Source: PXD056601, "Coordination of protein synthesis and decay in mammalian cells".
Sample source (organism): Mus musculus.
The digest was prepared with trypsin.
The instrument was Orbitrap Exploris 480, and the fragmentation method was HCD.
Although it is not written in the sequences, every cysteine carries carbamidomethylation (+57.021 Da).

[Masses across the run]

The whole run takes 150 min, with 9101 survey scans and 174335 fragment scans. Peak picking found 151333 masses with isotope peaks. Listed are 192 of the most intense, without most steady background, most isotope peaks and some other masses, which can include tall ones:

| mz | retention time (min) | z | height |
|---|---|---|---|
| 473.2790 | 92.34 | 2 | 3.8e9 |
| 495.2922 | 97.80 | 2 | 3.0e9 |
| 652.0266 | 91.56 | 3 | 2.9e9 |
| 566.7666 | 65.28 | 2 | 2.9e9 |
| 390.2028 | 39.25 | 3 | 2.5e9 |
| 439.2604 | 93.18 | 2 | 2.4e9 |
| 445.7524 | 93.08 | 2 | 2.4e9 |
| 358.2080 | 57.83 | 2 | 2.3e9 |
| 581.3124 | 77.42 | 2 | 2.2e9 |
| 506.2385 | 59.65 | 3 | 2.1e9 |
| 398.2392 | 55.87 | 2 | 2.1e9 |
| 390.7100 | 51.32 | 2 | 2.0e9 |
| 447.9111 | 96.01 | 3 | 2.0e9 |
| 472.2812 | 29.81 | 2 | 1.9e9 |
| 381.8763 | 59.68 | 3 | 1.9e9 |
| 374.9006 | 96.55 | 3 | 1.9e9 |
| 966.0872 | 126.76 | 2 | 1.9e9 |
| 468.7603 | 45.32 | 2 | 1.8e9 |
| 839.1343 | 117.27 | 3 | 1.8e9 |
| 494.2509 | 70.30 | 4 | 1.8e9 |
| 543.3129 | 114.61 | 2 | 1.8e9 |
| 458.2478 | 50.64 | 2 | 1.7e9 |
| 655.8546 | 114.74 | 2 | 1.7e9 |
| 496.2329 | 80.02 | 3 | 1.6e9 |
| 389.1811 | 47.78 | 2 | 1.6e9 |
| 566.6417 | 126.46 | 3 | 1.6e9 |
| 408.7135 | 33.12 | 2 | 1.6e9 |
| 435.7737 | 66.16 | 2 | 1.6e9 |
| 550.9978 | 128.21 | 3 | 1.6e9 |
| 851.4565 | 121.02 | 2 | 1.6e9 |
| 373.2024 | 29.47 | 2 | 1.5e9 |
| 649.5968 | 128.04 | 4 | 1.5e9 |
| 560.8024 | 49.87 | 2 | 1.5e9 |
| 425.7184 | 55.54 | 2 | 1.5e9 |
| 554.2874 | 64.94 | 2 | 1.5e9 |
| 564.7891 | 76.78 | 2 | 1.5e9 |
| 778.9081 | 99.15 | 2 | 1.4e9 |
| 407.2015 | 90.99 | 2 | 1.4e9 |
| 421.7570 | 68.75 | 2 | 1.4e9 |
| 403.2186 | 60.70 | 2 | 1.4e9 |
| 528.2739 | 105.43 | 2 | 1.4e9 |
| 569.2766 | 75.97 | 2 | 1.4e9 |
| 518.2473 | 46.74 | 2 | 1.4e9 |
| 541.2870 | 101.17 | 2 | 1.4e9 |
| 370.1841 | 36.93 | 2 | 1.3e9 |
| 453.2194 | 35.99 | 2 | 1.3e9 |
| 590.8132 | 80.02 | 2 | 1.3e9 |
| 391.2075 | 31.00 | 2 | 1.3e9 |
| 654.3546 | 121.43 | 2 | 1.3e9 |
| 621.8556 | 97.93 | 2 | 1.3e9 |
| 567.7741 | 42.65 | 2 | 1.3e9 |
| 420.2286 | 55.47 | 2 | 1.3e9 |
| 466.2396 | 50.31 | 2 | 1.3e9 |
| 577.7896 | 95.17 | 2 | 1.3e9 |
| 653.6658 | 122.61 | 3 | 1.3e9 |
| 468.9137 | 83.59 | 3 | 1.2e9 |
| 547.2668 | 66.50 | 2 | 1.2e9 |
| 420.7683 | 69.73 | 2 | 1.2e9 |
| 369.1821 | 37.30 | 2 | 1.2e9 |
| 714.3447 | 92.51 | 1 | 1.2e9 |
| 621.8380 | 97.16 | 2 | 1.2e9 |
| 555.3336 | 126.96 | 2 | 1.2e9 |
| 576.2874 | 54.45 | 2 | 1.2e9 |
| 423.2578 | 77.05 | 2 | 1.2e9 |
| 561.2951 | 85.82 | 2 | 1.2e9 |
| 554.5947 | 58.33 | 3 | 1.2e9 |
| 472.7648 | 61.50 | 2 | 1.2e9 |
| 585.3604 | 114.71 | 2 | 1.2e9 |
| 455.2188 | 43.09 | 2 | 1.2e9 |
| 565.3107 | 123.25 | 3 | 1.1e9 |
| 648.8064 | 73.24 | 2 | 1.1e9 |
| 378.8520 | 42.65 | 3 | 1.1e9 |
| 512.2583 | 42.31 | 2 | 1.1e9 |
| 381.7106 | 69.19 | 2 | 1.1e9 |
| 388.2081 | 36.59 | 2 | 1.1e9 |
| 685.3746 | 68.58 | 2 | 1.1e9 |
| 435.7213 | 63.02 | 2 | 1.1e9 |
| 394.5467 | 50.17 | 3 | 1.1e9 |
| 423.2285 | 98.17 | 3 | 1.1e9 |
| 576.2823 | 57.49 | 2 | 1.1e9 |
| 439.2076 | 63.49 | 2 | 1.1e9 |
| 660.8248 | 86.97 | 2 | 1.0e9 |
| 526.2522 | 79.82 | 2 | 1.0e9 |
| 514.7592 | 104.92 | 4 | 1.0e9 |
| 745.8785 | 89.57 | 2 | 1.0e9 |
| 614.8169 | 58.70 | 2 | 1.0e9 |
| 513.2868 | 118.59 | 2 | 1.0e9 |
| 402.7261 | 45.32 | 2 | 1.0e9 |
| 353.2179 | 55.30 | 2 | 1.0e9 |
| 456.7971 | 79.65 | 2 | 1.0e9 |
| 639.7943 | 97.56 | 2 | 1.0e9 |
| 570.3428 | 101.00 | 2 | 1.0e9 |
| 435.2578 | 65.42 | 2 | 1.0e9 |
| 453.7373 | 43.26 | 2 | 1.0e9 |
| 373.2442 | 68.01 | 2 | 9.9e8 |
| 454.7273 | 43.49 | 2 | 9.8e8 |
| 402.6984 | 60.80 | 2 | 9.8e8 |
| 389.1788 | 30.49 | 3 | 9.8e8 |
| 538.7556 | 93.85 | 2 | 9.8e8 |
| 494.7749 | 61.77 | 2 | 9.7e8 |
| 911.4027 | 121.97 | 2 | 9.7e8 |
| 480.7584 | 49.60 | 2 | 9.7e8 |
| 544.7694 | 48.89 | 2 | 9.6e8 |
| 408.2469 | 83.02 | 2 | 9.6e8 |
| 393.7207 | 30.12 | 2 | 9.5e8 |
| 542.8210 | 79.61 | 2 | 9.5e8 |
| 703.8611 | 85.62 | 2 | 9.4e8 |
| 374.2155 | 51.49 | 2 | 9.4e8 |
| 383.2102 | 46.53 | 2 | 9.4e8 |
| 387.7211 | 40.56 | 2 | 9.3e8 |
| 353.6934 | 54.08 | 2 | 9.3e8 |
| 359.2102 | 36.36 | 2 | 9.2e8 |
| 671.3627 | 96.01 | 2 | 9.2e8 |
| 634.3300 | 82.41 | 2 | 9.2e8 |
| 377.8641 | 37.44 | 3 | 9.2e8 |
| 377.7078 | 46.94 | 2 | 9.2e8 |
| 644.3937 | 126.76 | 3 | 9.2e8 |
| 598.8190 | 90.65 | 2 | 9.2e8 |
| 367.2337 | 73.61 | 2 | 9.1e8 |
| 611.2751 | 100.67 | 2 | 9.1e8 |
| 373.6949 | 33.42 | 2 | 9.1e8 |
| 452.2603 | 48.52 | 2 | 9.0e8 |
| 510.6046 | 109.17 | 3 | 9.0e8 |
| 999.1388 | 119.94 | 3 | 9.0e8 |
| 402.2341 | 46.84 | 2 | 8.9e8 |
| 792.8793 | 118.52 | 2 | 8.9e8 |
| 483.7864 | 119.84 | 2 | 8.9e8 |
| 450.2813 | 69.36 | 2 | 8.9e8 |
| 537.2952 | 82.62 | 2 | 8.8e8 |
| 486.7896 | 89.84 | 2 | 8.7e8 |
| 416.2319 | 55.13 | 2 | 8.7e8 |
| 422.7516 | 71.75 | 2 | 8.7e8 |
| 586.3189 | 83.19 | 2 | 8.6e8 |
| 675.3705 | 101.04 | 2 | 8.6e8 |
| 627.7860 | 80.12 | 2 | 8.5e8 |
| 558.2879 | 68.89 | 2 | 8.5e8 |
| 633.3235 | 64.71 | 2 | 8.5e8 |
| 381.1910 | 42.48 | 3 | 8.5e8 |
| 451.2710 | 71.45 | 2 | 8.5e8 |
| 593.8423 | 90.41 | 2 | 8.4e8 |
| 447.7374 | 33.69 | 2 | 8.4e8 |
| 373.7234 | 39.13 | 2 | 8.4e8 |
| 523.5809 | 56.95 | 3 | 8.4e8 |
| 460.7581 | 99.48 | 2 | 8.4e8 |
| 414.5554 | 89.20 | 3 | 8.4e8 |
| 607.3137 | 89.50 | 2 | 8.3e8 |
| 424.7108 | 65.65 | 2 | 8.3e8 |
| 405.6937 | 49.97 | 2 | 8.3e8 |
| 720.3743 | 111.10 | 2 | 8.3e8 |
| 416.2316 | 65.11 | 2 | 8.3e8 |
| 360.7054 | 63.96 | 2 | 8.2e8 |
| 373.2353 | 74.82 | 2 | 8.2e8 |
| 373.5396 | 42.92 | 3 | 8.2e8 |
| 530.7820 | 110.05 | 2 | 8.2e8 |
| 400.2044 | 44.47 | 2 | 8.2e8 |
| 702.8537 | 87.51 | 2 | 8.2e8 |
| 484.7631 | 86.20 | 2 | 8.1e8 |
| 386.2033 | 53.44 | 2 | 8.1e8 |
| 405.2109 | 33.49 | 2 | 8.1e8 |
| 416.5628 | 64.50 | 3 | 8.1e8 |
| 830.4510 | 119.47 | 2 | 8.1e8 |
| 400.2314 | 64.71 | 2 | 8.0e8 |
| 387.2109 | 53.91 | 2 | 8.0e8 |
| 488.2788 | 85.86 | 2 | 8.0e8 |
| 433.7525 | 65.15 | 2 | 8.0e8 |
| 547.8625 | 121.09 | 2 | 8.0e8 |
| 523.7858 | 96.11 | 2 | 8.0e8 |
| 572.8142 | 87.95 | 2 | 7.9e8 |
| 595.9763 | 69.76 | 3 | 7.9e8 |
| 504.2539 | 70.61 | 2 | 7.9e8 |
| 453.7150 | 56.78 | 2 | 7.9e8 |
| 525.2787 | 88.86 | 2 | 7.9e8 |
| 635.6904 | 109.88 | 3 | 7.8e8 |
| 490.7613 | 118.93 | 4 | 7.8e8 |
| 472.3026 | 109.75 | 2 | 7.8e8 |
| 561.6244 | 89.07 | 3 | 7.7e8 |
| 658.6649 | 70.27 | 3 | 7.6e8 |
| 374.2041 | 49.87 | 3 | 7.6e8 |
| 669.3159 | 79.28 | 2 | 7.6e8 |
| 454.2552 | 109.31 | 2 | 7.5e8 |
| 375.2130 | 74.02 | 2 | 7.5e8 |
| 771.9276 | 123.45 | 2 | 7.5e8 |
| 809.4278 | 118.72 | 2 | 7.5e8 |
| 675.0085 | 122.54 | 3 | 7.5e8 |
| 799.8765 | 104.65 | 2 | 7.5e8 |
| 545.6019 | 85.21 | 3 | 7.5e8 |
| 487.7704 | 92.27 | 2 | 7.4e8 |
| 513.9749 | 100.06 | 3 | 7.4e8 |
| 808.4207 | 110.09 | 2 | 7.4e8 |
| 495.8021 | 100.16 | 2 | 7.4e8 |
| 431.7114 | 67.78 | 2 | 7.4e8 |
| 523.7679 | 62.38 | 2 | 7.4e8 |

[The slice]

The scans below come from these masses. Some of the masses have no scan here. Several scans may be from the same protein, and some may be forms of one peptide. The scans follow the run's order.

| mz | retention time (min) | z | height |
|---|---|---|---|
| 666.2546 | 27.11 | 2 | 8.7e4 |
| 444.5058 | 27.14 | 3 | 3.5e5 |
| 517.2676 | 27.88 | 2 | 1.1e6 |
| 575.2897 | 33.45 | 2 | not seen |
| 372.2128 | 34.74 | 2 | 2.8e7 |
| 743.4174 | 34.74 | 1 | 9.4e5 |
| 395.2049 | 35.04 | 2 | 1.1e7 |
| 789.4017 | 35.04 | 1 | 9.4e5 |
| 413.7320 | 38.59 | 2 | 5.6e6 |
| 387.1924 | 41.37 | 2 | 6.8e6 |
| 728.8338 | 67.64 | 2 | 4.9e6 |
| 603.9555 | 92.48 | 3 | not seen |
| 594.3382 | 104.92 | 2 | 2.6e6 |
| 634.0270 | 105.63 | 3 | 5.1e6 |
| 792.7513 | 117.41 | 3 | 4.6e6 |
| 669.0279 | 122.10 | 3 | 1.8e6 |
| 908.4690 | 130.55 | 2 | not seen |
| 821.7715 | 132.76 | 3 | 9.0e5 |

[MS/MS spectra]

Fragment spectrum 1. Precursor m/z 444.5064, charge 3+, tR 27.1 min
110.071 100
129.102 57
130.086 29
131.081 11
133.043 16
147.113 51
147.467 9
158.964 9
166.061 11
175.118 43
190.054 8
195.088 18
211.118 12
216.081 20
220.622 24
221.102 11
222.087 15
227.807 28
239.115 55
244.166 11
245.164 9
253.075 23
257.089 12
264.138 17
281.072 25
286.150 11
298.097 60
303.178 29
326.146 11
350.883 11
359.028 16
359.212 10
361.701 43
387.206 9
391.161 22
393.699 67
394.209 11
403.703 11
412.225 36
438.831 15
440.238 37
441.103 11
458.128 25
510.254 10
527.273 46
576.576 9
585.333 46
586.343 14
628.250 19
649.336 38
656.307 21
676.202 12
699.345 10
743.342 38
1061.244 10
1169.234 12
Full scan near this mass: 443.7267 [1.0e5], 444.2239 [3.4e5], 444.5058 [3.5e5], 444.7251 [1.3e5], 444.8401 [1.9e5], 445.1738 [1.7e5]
Leading candidate: CHCMSESHQR (99%)
From: DNA/RNA-binding protein KIN17 (Kin, Q8K339)
Labelled peaks:
m/z 175.118: y1
m/z 303.178: y2
m/z 440.238: y3
m/z 220.622: y3²⁺
m/z 527.273: y4
m/z 264.138: y4²⁺
m/z 656.307: y5
m/z 743.342: y6
m/z 391.161: y9³⁺
m/z 298.097: b2
m/z 458.128: b3
m/z 676.202: b5
m/z 286.150: y2-NH3
m/z 133.043: a1
m/z 438.831: precursor-NH3³⁺
m/z 110.071: H immonium

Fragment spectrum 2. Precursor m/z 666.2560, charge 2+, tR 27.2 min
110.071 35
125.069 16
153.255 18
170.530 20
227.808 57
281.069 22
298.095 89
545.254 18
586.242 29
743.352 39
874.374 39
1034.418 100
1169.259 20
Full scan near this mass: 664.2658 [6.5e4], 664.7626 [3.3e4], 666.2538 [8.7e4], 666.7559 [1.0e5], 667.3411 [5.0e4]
Leading candidate: CHCMSESHQR (90%)
From: DNA/RNA-binding protein KIN17 (Kin, Q8K339)
Labelled peaks:
m/z 743.352: y6
m/z 874.374: y7
m/z 1034.418: y8
m/z 586.242: y9²⁺
m/z 298.095: b2
m/z 110.071: H immonium

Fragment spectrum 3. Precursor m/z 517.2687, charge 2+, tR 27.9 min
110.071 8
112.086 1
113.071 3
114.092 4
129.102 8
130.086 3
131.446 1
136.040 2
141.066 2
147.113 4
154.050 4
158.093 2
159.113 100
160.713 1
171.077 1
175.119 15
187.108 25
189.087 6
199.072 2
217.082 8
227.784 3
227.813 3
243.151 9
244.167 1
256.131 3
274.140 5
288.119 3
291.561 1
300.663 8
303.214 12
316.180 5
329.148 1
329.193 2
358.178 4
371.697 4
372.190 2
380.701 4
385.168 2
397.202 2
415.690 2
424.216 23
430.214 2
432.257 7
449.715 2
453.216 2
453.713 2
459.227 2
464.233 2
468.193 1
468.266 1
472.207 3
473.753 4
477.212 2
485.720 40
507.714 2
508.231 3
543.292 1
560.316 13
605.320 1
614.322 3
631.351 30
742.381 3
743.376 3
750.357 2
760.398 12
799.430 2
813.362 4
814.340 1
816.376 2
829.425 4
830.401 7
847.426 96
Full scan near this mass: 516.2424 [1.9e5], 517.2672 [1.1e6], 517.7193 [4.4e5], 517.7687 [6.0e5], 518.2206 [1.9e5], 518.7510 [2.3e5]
Leading candidate: SVSEAQEKR (99%)
From: TBC1 domain family member 15 (Tbc1d15, Q9CXF4)
Labelled peaks:
m/z 175.119: y1
m/z 303.214: y2
m/z 432.257: y3
m/z 560.316: y4
m/z 631.351: y5
m/z 316.180: y5²⁺
m/z 760.398: y6
m/z 380.701: y6²⁺
m/z 847.426: y7
m/z 424.216: y7²⁺
m/z 473.753: y8²⁺
m/z 187.108: b2
m/z 274.140: b3
m/z 430.214: b8²⁺
m/z 158.093: y1-NH3
m/z 543.292: y4-NH3
m/z 614.322: y5-NH3
m/z 742.381: y6-H2O
m/z 743.376: y6-NH3
m/z 371.697: y6-H2O²⁺
m/z 372.190: y6-NH3²⁺
m/z 829.425: y7-H2O
m/z 830.401: y7-NH3
m/z 256.131: b3-H2O
m/z 385.168: b4-H2O
m/z 159.113: a2
m/z 189.087: int(SE-CO)
m/z 199.072: int(SE-H2O)
m/z 217.082: int(SE)
m/z 288.119: int(SEA)
m/z 329.148: int(EAQ)
m/z 112.086: R-NH3 immonium

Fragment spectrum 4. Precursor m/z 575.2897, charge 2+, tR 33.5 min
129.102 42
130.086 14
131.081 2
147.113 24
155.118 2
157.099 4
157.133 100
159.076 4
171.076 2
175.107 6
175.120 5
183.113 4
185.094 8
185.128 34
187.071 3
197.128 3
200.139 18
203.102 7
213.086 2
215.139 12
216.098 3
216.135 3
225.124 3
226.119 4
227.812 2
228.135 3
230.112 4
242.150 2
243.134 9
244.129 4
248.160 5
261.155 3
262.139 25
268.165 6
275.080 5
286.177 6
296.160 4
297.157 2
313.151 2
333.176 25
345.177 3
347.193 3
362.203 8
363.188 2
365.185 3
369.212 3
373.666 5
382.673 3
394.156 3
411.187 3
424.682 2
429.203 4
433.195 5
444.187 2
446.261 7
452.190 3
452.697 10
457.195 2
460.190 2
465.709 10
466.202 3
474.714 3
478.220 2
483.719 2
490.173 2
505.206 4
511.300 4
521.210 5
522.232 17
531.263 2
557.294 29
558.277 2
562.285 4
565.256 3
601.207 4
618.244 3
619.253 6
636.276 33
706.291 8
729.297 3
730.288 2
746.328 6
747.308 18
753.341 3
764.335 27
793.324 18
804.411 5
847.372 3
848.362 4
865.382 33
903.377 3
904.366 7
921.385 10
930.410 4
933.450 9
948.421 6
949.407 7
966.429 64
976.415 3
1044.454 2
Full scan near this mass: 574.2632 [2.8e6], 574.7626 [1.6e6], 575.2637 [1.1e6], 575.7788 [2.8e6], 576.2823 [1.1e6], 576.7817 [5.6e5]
Leading candidate: SKEELSQAEK as its M+1 isotope (35%)
From: Disabled homolog 2-interacting protein (Dab2ip, Q3UHC7), if the peptide is right
Labelled peaks:
m/z 147.113: y1
m/z 347.193: y3
m/z 562.285: y5
m/z 804.411: y7
m/z 933.450: y8
m/z 216.135: b2
m/z 345.177: b3
m/z 129.102: y1-H2O
m/z 130.086: y1-NH3
m/z 457.195: b4-NH3

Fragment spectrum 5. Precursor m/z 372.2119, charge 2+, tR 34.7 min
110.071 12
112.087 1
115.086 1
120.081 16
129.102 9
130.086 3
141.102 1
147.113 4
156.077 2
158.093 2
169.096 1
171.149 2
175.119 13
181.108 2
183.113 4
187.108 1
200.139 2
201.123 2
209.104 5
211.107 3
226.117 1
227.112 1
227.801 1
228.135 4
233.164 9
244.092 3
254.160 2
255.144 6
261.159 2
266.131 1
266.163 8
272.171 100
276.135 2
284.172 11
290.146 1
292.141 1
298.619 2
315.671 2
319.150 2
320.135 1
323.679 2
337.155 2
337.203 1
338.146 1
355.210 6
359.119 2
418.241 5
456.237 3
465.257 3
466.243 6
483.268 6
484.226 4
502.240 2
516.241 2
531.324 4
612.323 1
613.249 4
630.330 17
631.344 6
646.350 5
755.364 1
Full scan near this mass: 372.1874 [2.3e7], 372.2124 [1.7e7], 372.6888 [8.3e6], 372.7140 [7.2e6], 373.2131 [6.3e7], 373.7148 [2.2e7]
Leading candidate: LFGAAHK (98%)
From: Large ribosomal subunit protein uL23m (Mrpl23, A0A1B0GSZ9)
Labelled peaks:
m/z 147.113: y1
m/z 284.172: y2
m/z 355.210: y3
m/z 483.268: y5
m/z 630.330: y6
m/z 315.671: y6²⁺
m/z 261.159: b2
m/z 129.102: y1-H2O
m/z 130.086: y1-NH3
m/z 266.163: y2-H2O
m/z 466.243: y5-NH3
m/z 233.164: a2
m/z 276.135: int(FGA)
m/z 110.071: H immonium
m/z 120.081: F immonium

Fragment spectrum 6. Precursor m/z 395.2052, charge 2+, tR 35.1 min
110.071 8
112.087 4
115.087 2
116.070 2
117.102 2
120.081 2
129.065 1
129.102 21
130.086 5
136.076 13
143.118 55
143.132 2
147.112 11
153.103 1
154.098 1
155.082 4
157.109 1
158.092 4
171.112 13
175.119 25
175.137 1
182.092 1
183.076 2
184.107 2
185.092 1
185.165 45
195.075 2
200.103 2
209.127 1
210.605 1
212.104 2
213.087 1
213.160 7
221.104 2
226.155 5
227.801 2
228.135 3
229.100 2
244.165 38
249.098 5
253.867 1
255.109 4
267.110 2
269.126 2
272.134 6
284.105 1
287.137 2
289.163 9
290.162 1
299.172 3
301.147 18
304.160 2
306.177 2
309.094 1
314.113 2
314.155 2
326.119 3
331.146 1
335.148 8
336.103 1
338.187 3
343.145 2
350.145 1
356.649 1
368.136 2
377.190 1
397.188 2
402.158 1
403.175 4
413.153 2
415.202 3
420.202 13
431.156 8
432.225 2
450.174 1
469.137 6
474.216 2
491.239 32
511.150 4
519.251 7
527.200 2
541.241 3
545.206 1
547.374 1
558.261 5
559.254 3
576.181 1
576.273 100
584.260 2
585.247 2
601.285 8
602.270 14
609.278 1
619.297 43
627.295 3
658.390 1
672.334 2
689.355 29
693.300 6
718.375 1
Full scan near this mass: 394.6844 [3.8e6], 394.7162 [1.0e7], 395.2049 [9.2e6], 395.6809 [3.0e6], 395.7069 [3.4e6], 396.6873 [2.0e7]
Leading candidate: AVQAMNR (99%)
From: Guanylate kinase (Guk1, Q64520)
Labelled peaks:
m/z 175.119: y1
m/z 289.163: y2
m/z 420.202: y3
m/z 491.239: y4
m/z 619.297: y5
m/z 171.112: b2
m/z 299.172: b3
m/z 157.109: y1-H2O
m/z 158.092: y1-NH3
m/z 272.134: y2-NH3
m/z 403.175: y3-NH3
m/z 474.216: y4-NH3
m/z 602.270: y5-NH3
m/z 153.103: b2-H2O
m/z 143.118: a2
m/z 331.146: int(QAM)
m/z 112.087: R-NH3 immonium

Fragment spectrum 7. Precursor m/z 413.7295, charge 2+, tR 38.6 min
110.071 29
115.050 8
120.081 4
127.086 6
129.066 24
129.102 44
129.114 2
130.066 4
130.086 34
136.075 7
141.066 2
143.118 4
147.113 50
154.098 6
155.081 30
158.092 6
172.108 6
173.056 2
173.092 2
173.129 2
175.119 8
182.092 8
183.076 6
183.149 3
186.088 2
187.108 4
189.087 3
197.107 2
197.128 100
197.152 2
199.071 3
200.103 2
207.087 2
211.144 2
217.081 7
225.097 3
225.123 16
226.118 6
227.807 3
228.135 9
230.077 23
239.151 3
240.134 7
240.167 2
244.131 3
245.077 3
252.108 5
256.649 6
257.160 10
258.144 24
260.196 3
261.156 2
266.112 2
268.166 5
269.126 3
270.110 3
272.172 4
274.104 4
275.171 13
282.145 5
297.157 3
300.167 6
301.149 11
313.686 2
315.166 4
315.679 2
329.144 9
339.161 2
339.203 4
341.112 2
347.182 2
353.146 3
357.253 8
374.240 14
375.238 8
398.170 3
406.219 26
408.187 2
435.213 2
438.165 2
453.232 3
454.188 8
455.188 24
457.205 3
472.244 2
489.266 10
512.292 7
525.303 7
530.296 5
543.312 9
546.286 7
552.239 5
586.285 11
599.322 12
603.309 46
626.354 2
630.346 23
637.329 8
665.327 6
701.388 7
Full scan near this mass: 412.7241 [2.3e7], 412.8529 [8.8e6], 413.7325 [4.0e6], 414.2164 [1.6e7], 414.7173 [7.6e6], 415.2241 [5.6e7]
Leading candidate: GGLSHSLR (90%)
From: TBC1 domain family member 15 (Tbc1d15, Q9CXF4)
Labelled peaks:
m/z 175.119: y1
m/z 375.238: y3
m/z 512.292: y4
m/z 256.649: y4²⁺
m/z 599.322: y5
m/z 300.167: y5²⁺
m/z 115.050: b2
m/z 228.135: b3
m/z 315.166: b4
m/z 158.092: y1-NH3
m/z 297.157: b4-H2O
m/z 110.071: H immonium
m/z 129.114: R immonium

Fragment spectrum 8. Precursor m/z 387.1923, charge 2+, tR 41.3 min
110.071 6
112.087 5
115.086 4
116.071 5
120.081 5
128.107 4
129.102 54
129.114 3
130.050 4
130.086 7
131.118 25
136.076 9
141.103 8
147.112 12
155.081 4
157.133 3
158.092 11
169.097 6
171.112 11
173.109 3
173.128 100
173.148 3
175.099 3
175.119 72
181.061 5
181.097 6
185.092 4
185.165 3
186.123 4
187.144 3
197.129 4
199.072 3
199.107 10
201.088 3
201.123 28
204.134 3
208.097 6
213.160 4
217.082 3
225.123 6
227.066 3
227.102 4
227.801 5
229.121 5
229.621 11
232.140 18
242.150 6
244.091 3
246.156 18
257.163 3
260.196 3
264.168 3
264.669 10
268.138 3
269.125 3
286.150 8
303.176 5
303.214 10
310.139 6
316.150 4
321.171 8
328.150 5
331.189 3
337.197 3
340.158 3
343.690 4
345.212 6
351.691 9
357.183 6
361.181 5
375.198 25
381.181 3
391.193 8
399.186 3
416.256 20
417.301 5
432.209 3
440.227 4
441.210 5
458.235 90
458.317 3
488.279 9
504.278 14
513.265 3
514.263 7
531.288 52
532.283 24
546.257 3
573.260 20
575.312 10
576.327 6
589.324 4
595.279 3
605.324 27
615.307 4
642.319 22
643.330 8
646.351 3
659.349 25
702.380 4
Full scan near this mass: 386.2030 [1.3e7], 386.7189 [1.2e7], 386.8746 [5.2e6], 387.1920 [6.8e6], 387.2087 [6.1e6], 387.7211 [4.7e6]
Leading candidate: SLDPEGR (98%)
From: TBC1 domain family member 15 (Tbc1d15, Q9CXF4)
Labelled peaks:
m/z 175.119: y1
m/z 232.140: y2
m/z 361.181: y3
m/z 458.235: y4
m/z 229.621: y4²⁺
m/z 573.260: y5
m/z 201.123: b2
m/z 316.150: b3
m/z 158.092: y1-NH3
m/z 440.227: y4-H2O
m/z 441.210: y4-NH3
m/z 173.128: a2
m/z 112.087: R-NH3 immonium
m/z 129.114: R immonium

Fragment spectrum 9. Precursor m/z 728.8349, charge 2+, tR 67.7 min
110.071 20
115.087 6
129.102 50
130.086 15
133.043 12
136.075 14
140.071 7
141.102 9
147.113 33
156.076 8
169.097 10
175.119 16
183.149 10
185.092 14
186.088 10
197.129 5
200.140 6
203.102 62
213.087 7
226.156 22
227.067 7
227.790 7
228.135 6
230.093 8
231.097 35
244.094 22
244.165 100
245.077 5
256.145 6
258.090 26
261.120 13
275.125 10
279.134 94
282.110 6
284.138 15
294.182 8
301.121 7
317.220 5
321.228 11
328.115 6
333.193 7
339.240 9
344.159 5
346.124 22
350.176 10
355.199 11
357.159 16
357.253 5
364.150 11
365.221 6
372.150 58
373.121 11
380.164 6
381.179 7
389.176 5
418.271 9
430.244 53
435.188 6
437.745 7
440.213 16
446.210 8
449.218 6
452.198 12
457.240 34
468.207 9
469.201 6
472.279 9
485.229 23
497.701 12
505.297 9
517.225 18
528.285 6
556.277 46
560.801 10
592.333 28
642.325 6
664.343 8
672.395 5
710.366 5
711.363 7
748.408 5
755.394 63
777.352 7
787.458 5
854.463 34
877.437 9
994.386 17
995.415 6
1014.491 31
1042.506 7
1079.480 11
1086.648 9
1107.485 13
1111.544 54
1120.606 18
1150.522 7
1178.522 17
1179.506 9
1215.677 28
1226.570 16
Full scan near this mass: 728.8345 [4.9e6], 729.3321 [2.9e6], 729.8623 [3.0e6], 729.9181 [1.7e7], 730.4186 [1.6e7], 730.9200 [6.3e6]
Leading candidate: TEDPCVYSSTGIK (99%)
From: Protein LTV1 homolog (Ltv1, Q6NSQ7)
Labelled peaks:
m/z 147.113: y1
m/z 317.220: y3
m/z 505.297: y5
m/z 592.333: y6
m/z 755.394: y7
m/z 854.463: y8
m/z 1014.491: y9
m/z 1111.544: y10
m/z 556.277: y10²⁺
m/z 1226.570: y11
m/z 231.097: b2
m/z 346.124: b3
m/z 129.102: y1-H2O
m/z 130.086: y1-NH3
m/z 213.087: b2-H2O
m/z 328.115: b3-H2O
m/z 203.102: a2
m/z 357.159: int(PCV)
m/z 373.121: int(DPC)
m/z 133.043: C(cam) immonium
m/z 136.075: Y immonium

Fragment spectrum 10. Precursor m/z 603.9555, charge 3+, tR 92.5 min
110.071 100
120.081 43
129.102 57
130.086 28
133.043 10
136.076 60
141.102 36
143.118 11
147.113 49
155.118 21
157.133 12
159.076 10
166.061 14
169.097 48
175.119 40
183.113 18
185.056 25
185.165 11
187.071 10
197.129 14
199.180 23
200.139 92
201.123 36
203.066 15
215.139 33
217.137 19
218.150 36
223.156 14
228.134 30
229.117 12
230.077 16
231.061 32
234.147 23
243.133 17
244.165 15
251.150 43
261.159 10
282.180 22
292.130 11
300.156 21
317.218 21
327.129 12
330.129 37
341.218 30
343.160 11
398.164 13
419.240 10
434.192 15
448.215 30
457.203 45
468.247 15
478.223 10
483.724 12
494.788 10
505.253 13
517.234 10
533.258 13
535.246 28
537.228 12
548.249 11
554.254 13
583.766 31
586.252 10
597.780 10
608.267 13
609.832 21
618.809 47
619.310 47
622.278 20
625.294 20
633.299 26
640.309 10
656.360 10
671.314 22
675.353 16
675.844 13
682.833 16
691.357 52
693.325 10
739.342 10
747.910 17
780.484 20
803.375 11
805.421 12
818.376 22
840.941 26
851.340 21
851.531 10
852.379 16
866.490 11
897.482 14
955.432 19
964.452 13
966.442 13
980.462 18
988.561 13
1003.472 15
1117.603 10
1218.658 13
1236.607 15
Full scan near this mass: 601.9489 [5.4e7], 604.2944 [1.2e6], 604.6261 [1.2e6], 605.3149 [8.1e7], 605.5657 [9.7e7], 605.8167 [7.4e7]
Leading candidate: DDVMLPALHFHQGDSK (99%)
From: TBC1 domain family member 15 (Tbc1d15, Q9CXF4)
Labelled peaks:
m/z 147.113: y1
m/z 234.147: y2
m/z 818.376: y7
m/z 955.432: y8
m/z 478.223: y8²⁺
m/z 1236.607: y11
m/z 618.809: y11²⁺
m/z 675.353: y12²⁺
m/z 231.061: b2
m/z 330.129: b3
m/z 671.314: b6
m/z 129.102: y1-H2O
m/z 130.086: y1-NH3
m/z 517.234: y5-NH3
m/z 203.066: a2
m/z 282.180: int(LPA)
m/z 419.240: int(PALH)
m/z 110.071: H immonium
m/z 120.081: F immonium
m/z 619.310: y11²⁺ iso1

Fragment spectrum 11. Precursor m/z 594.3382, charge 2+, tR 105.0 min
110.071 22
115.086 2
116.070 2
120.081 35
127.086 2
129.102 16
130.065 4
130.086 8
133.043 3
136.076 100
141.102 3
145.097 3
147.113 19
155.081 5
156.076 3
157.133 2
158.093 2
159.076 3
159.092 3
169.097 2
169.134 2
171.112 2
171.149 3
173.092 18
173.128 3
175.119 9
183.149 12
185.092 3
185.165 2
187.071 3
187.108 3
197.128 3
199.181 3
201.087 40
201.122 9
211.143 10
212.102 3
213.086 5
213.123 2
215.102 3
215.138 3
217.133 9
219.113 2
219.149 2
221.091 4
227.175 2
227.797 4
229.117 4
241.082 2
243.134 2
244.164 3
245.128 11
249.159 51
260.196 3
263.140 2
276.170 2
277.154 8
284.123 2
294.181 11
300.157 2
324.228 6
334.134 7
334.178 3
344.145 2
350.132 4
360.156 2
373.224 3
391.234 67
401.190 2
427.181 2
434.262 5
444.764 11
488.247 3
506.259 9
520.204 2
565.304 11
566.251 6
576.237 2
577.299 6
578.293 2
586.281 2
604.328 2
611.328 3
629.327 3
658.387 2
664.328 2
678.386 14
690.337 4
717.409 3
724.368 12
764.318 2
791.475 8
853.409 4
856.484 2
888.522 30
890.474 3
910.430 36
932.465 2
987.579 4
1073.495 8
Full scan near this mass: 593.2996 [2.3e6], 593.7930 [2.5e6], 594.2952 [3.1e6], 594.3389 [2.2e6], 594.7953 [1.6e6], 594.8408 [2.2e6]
Leading candidate: AEVPLIMSSIK (99%)
From: Protein N-terminal asparagine amidohydrolase (Ntan1, Q64311)
Labelled peaks:
m/z 147.113: y1
m/z 260.196: y2
m/z 434.262: y4
m/z 565.304: y5
m/z 678.386: y6
m/z 791.475: y7
m/z 888.522: y8
m/z 444.764: y8²⁺
m/z 201.087: b2
m/z 300.157: b3
m/z 129.102: y1-H2O
m/z 130.086: y1-NH3
m/z 173.092: a2
m/z 324.228: int(PLI)

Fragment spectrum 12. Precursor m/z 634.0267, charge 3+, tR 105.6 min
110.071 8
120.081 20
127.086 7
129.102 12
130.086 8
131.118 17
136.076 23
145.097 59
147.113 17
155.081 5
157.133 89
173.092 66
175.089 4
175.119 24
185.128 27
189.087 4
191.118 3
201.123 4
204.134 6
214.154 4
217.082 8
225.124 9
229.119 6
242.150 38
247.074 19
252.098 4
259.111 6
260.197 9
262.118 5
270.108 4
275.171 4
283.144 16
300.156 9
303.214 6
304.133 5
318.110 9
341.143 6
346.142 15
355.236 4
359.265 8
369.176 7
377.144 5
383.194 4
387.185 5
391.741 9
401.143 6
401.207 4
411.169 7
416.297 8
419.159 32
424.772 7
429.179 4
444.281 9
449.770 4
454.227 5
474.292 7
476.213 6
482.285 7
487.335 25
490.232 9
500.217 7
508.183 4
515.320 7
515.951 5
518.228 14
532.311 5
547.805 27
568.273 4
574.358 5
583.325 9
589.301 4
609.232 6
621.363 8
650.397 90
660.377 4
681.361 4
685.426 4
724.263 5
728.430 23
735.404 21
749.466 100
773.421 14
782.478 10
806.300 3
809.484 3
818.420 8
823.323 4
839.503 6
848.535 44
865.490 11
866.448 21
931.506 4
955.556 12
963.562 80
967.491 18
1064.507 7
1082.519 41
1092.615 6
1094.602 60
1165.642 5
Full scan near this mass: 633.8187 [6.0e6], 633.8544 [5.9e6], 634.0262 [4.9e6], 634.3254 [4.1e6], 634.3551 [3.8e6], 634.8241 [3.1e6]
Leading candidate: LQLPENLNIHPVGSLAGK (90%)
From: Ankyrin repeat and SOCS box protein 6 (Asb6, Q91ZU1)
Labelled peaks:
m/z 147.113: y1
m/z 204.134: y2
m/z 275.171: y3
m/z 532.311: y6
m/z 728.430: y8
m/z 865.490: y9
m/z 1092.615: y11
m/z 660.377: y13²⁺
m/z 773.421: y15²⁺
m/z 515.951: y15³⁺
m/z 242.150: b2
m/z 355.236: b3
m/z 129.102: y1-H2O
m/z 130.086: y1-NH3
m/z 225.124: b2-NH3
m/z 214.154: a2
m/z 110.071: H immonium
Probable second peptide in the scan: ALDTMNFDVIK, 2+, precursor 633.82. Ions: b2 185.128, y2 260.197, b3 300.156, y3 359.265, y4 474.292, y5 621.363, y6 735.404, y7 866.448, y8 967.491, y9 1082.519

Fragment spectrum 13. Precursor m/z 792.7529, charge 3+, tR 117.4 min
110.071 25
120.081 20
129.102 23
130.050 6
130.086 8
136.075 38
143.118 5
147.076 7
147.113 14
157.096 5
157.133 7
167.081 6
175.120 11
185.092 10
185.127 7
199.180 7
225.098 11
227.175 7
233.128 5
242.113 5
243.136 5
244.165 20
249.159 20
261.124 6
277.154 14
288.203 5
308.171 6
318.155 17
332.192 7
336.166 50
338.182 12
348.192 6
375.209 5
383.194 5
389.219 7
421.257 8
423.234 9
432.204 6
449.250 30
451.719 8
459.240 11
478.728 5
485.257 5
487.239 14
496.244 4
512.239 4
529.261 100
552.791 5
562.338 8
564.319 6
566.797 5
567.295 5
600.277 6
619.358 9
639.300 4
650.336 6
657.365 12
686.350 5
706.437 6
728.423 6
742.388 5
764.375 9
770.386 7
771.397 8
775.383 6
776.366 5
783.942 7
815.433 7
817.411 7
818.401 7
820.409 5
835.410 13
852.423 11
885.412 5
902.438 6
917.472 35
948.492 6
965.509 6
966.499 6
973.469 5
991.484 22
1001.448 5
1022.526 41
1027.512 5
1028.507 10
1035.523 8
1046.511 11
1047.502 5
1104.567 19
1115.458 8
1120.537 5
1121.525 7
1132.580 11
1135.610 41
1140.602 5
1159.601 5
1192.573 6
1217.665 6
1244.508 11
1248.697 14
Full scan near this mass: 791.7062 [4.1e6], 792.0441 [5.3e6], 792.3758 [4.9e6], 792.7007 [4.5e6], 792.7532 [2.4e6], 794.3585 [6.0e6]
Leading candidate: GADKVNTFSALLLEPYKPPSTQ (99%)
From: ATPase GET3 (Get3, O54984)
Labelled peaks:
m/z 147.076: y1
m/z 432.204: y4
m/z 529.261: y5
m/z 657.365: y6
m/z 820.409: y7
m/z 917.472: y8
m/z 459.240: y8²⁺
m/z 1046.511: y9
m/z 1159.601: y10
m/z 686.350: b7
m/z 991.484: b10
m/z 496.244: b10²⁺
m/z 1104.567: b11
m/z 552.791: b11²⁺
m/z 1217.665: b12
m/z 130.050: y1-NH3
m/z 512.239: y5-NH3
m/z 1028.507: y9-H2O
m/z 567.295: b6-H2O
m/z 902.438: b9-H2O
m/z 451.719: b9-H2O²⁺
m/z 973.469: b10-H2O
m/z 487.239: b10-H2O²⁺
m/z 383.194: int(PPST)
m/z 389.219: int(PYK)
m/z 120.081: F immonium
m/z 136.075: Y immonium

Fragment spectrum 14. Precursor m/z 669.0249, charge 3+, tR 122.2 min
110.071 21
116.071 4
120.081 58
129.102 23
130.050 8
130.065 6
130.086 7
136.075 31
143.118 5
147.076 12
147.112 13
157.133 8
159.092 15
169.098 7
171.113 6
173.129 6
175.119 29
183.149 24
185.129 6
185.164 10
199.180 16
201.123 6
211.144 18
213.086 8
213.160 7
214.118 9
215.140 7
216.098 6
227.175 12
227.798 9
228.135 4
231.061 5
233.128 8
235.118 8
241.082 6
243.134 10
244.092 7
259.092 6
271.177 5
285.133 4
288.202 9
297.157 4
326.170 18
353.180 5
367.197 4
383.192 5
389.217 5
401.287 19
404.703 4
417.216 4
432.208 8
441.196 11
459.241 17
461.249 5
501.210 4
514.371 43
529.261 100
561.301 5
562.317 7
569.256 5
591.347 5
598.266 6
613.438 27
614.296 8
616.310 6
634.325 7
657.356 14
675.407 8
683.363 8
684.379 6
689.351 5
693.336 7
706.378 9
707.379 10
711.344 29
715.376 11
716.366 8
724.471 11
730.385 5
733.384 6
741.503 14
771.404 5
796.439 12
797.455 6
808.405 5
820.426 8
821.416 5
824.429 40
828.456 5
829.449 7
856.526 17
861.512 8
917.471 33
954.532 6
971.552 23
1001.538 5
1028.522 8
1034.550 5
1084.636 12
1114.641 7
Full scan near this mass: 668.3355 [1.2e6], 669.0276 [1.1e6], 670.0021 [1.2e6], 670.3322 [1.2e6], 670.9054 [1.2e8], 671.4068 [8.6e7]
Relative to scan 13, this peptide measures about 371.18 Da lighter. The peaks in common include scan 13's y1, y4, y5, y6, y7, y8 and y8²⁺. Moved by the same mass: that scan's b11 to 733.384 (b7 here).
Leading candidate: VNTFSALLLEPYKPPSTQ (90%)
From: ATPase GET3 (Get3, O54984)
Labelled peaks:
m/z 147.076: y1
m/z 432.208: y4
m/z 529.261: y5
m/z 657.356: y6
m/z 820.426: y7
m/z 917.471: y8
m/z 459.241: y8²⁺
m/z 214.118: b2
m/z 733.384: b7
m/z 130.050: y1-NH3
m/z 684.379: y12-H2O²⁺
m/z 297.157: b3-H2O
m/z 715.376: b7-H2O
m/z 716.366: b7-NH3
m/z 828.456: b8-H2O
m/z 829.449: b8-NH3
m/z 383.192: int(PPST)
m/z 389.217: int(PYK)
m/z 120.081: F immonium
m/z 136.075: Y immonium

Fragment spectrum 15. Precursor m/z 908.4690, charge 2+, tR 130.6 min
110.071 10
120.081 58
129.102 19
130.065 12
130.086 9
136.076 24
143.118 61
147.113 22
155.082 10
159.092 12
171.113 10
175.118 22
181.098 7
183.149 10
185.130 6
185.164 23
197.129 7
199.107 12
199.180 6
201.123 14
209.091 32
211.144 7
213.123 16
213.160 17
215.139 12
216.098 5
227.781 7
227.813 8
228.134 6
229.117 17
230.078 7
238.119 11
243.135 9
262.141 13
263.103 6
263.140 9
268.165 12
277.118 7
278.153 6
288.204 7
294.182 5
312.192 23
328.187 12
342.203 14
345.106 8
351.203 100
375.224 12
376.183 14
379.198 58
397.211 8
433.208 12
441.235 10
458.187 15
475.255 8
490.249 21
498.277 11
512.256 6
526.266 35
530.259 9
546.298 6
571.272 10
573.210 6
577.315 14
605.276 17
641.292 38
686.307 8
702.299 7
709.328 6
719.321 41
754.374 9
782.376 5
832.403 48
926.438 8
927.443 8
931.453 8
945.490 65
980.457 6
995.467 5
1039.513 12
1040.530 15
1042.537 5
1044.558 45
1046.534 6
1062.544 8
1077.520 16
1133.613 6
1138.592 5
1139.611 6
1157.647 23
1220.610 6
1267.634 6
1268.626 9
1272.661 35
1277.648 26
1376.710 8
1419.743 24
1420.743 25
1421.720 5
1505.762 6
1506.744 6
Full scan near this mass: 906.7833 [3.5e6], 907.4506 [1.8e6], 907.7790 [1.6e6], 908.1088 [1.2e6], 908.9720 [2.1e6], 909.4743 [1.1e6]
Leading candidate: EPGLFDLVIINDDLDK (99%)
From: Guanylate kinase (Guk1, Q64520)
Labelled peaks:
m/z 147.113: y1
m/z 262.141: y2
m/z 375.224: y3
m/z 490.249: y4
m/z 605.276: y5
m/z 719.321: y6
m/z 832.403: y7
m/z 945.490: y8
m/z 1044.558: y9
m/z 1157.647: y10
m/z 1272.661: y11
m/z 1419.743: y12
m/z 397.211: b4
m/z 129.102: y1-H2O
m/z 130.086: y1-NH3
m/z 702.299: y6-NH3
m/z 209.091: b2-H2O
m/z 379.198: b4-H2O
m/z 526.266: b5-H2O
m/z 641.292: b6-H2O
m/z 754.374: b7-H2O
m/z 199.107: a2
m/z 143.118: int(GL-CO)
m/z 155.082: int(PG)
m/z 171.113: int(GL)
m/z 185.164: int(LV-CO)
m/z 201.123: int(DL-CO)
m/z 213.160: int(LV)
m/z 228.134: int(IN)
m/z 229.117: int(DL)
m/z 230.078: int(ND)
m/z 263.103: int(FD)
m/z 268.165: int(PGL)
m/z 328.187: int(DLV)
m/z 345.106: int(NDD)
m/z 433.208: int(GLFD)
m/z 458.187: int(INDD)
m/z 475.255: int(FDLV)
m/z 530.259: int(PGLFD)
m/z 120.081: F immonium
m/z 1420.743: y12 iso1
Probable second peptide in the scan: FEALAAHDALVELSGAMNTAACSLMK, 3+, precursor 907.78. Ions: b2 277.118, y2 278.153, b9 926.438, y9 995.467, b11 1138.592, b12 1267.634

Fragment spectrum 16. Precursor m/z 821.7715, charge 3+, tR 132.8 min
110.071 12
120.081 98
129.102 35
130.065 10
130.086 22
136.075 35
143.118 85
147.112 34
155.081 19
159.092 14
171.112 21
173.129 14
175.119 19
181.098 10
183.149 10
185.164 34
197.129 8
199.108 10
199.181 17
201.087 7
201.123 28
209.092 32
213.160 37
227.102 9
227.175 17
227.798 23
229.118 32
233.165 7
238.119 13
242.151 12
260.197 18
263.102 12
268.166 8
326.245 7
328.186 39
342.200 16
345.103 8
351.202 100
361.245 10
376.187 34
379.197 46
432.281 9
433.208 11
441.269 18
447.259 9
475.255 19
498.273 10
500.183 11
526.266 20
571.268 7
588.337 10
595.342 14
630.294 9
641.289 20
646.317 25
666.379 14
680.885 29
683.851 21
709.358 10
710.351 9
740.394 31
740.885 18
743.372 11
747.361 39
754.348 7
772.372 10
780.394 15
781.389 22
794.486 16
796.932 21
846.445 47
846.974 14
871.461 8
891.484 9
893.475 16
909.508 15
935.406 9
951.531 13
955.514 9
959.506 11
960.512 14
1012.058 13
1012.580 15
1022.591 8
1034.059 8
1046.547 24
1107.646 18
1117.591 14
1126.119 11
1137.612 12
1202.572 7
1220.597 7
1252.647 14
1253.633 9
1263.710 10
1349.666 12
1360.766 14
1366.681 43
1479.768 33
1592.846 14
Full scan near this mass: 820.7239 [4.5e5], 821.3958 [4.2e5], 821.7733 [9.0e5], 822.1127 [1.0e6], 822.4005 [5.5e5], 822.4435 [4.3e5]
Relative to scan 15, this peptide measures about 647.37 Da heavier. The peaks in common include scan 15's y1. Shifted by that mass: that scan's y2 to 909.508 (y8 here), y3 to 1022.591 (y9 here), y4 to 1137.612 (y10 here), y5 to 1252.647 (y11 here), y6 to 1366.681 (y12 here).
Leading candidate: EPGLFDLVIINDDLDKAYATLK (99%)
From: Guanylate kinase (Guk1, Q64520)
Labelled peaks:
m/z 147.112: y1
m/z 260.197: y2
m/z 361.245: y3
m/z 432.281: y4
m/z 595.342: y5
m/z 666.379: y6
m/z 794.486: y7
m/z 909.508: y8
m/z 1022.591: y9
m/z 1137.612: y10
m/z 1252.647: y11
m/z 1366.681: y12
m/z 683.851: y12²⁺
m/z 1479.768: y13
m/z 740.394: y13²⁺
m/z 1592.846: y14
m/z 796.932: y14²⁺
m/z 960.512: y17²⁺
m/z 1034.059: y18²⁺
m/z 227.102: b2
m/z 772.372: b7
m/z 871.461: b8
m/z 129.102: y1-H2O
m/z 130.086: y1-NH3
m/z 891.484: y8-H2O
m/z 1349.666: y12-NH3
m/z 951.531: y17-H2O²⁺
m/z 209.092: b2-H2O
m/z 379.197: b4-H2O
m/z 526.266: b5-H2O
m/z 641.289: b6-H2O
m/z 199.108: a2
m/z 268.166: int(PGL)
m/z 326.245: int(LVI)
m/z 328.186: int(DLV)
m/z 345.103: int(NDD)
m/z 376.187: int(LFD)
m/z 433.208: int(GLFD)
m/z 441.269: int(DLVI)
m/z 475.255: int(FDLV)
m/z 120.081: F immonium
m/z 136.075: Y immonium
Probable second peptide in the scan: QAADMILLDDNFASIVTGVEEGR, 3+, precursor 822.07. Ions: y1 175.119, b6 630.294, y6 646.317, b7 743.372, y7 747.361, y10 1046.547, y11 1117.591

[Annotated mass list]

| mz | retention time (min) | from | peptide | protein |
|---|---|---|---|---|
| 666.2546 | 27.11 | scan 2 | CHCMSESHQR | Kin |
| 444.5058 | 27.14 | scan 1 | CHCMSESHQR | Kin |
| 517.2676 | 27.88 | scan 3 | SVSEAQEKR | Tbc1d15 |
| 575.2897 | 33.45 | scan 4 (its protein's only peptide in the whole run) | SKEELSQAEK as its M+1 isotope (only a guess) | Dab2ip, if the peptide is right (rests on one peptide) |
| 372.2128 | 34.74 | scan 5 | LFGAAHK | Mrpl23 |
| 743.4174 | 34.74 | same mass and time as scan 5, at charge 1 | LFGAAHK | Mrpl23 |
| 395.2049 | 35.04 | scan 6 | AVQAMNR | Guk1 |
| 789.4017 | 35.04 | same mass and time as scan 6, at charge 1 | AVQAMNR | Guk1 |
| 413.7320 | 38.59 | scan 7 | GGLSHSLR | Tbc1d15 |
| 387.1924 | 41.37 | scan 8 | SLDPEGR | Tbc1d15 |
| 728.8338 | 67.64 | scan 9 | TEDPCVYSSTGIK | Ltv1 |
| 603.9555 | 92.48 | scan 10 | DDVMLPALHFHQGDSK | Tbc1d15 |
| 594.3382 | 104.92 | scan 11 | AEVPLIMSSIK | Ntan1 |
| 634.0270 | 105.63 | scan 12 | LQLPENLNIHPVGSLAGK | Asb6 |
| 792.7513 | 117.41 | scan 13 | GADKVNTFSALLLEPYKPPSTQ | Get3 |
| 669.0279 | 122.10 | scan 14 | VNTFSALLLEPYKPPSTQ | Get3 |
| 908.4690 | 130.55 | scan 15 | EPGLFDLVIINDDLDK | Guk1 |
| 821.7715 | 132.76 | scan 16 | EPGLFDLVIINDDLDKAYATLK | Guk1 |

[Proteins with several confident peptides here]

- Scans 3, 7, 8 and 10: 4 peptides of TBC1 domain family member 15 (Tbc1d15, Q9CXF4). These scans cover residues 156-171, 308-314, 328-335 and 375-383 of its 671 residues.
- Scans 6, 15 and 16: 3 peptides of Guanylate kinase (Guk1, Q64520). These scans cover residues 90-96 and 161-182 of its 198 residues.
- Scans 13 and 14: 2 peptides of ATPase GET3 (Get3, O54984). These scans cover residues 327-348 of its 348 residues.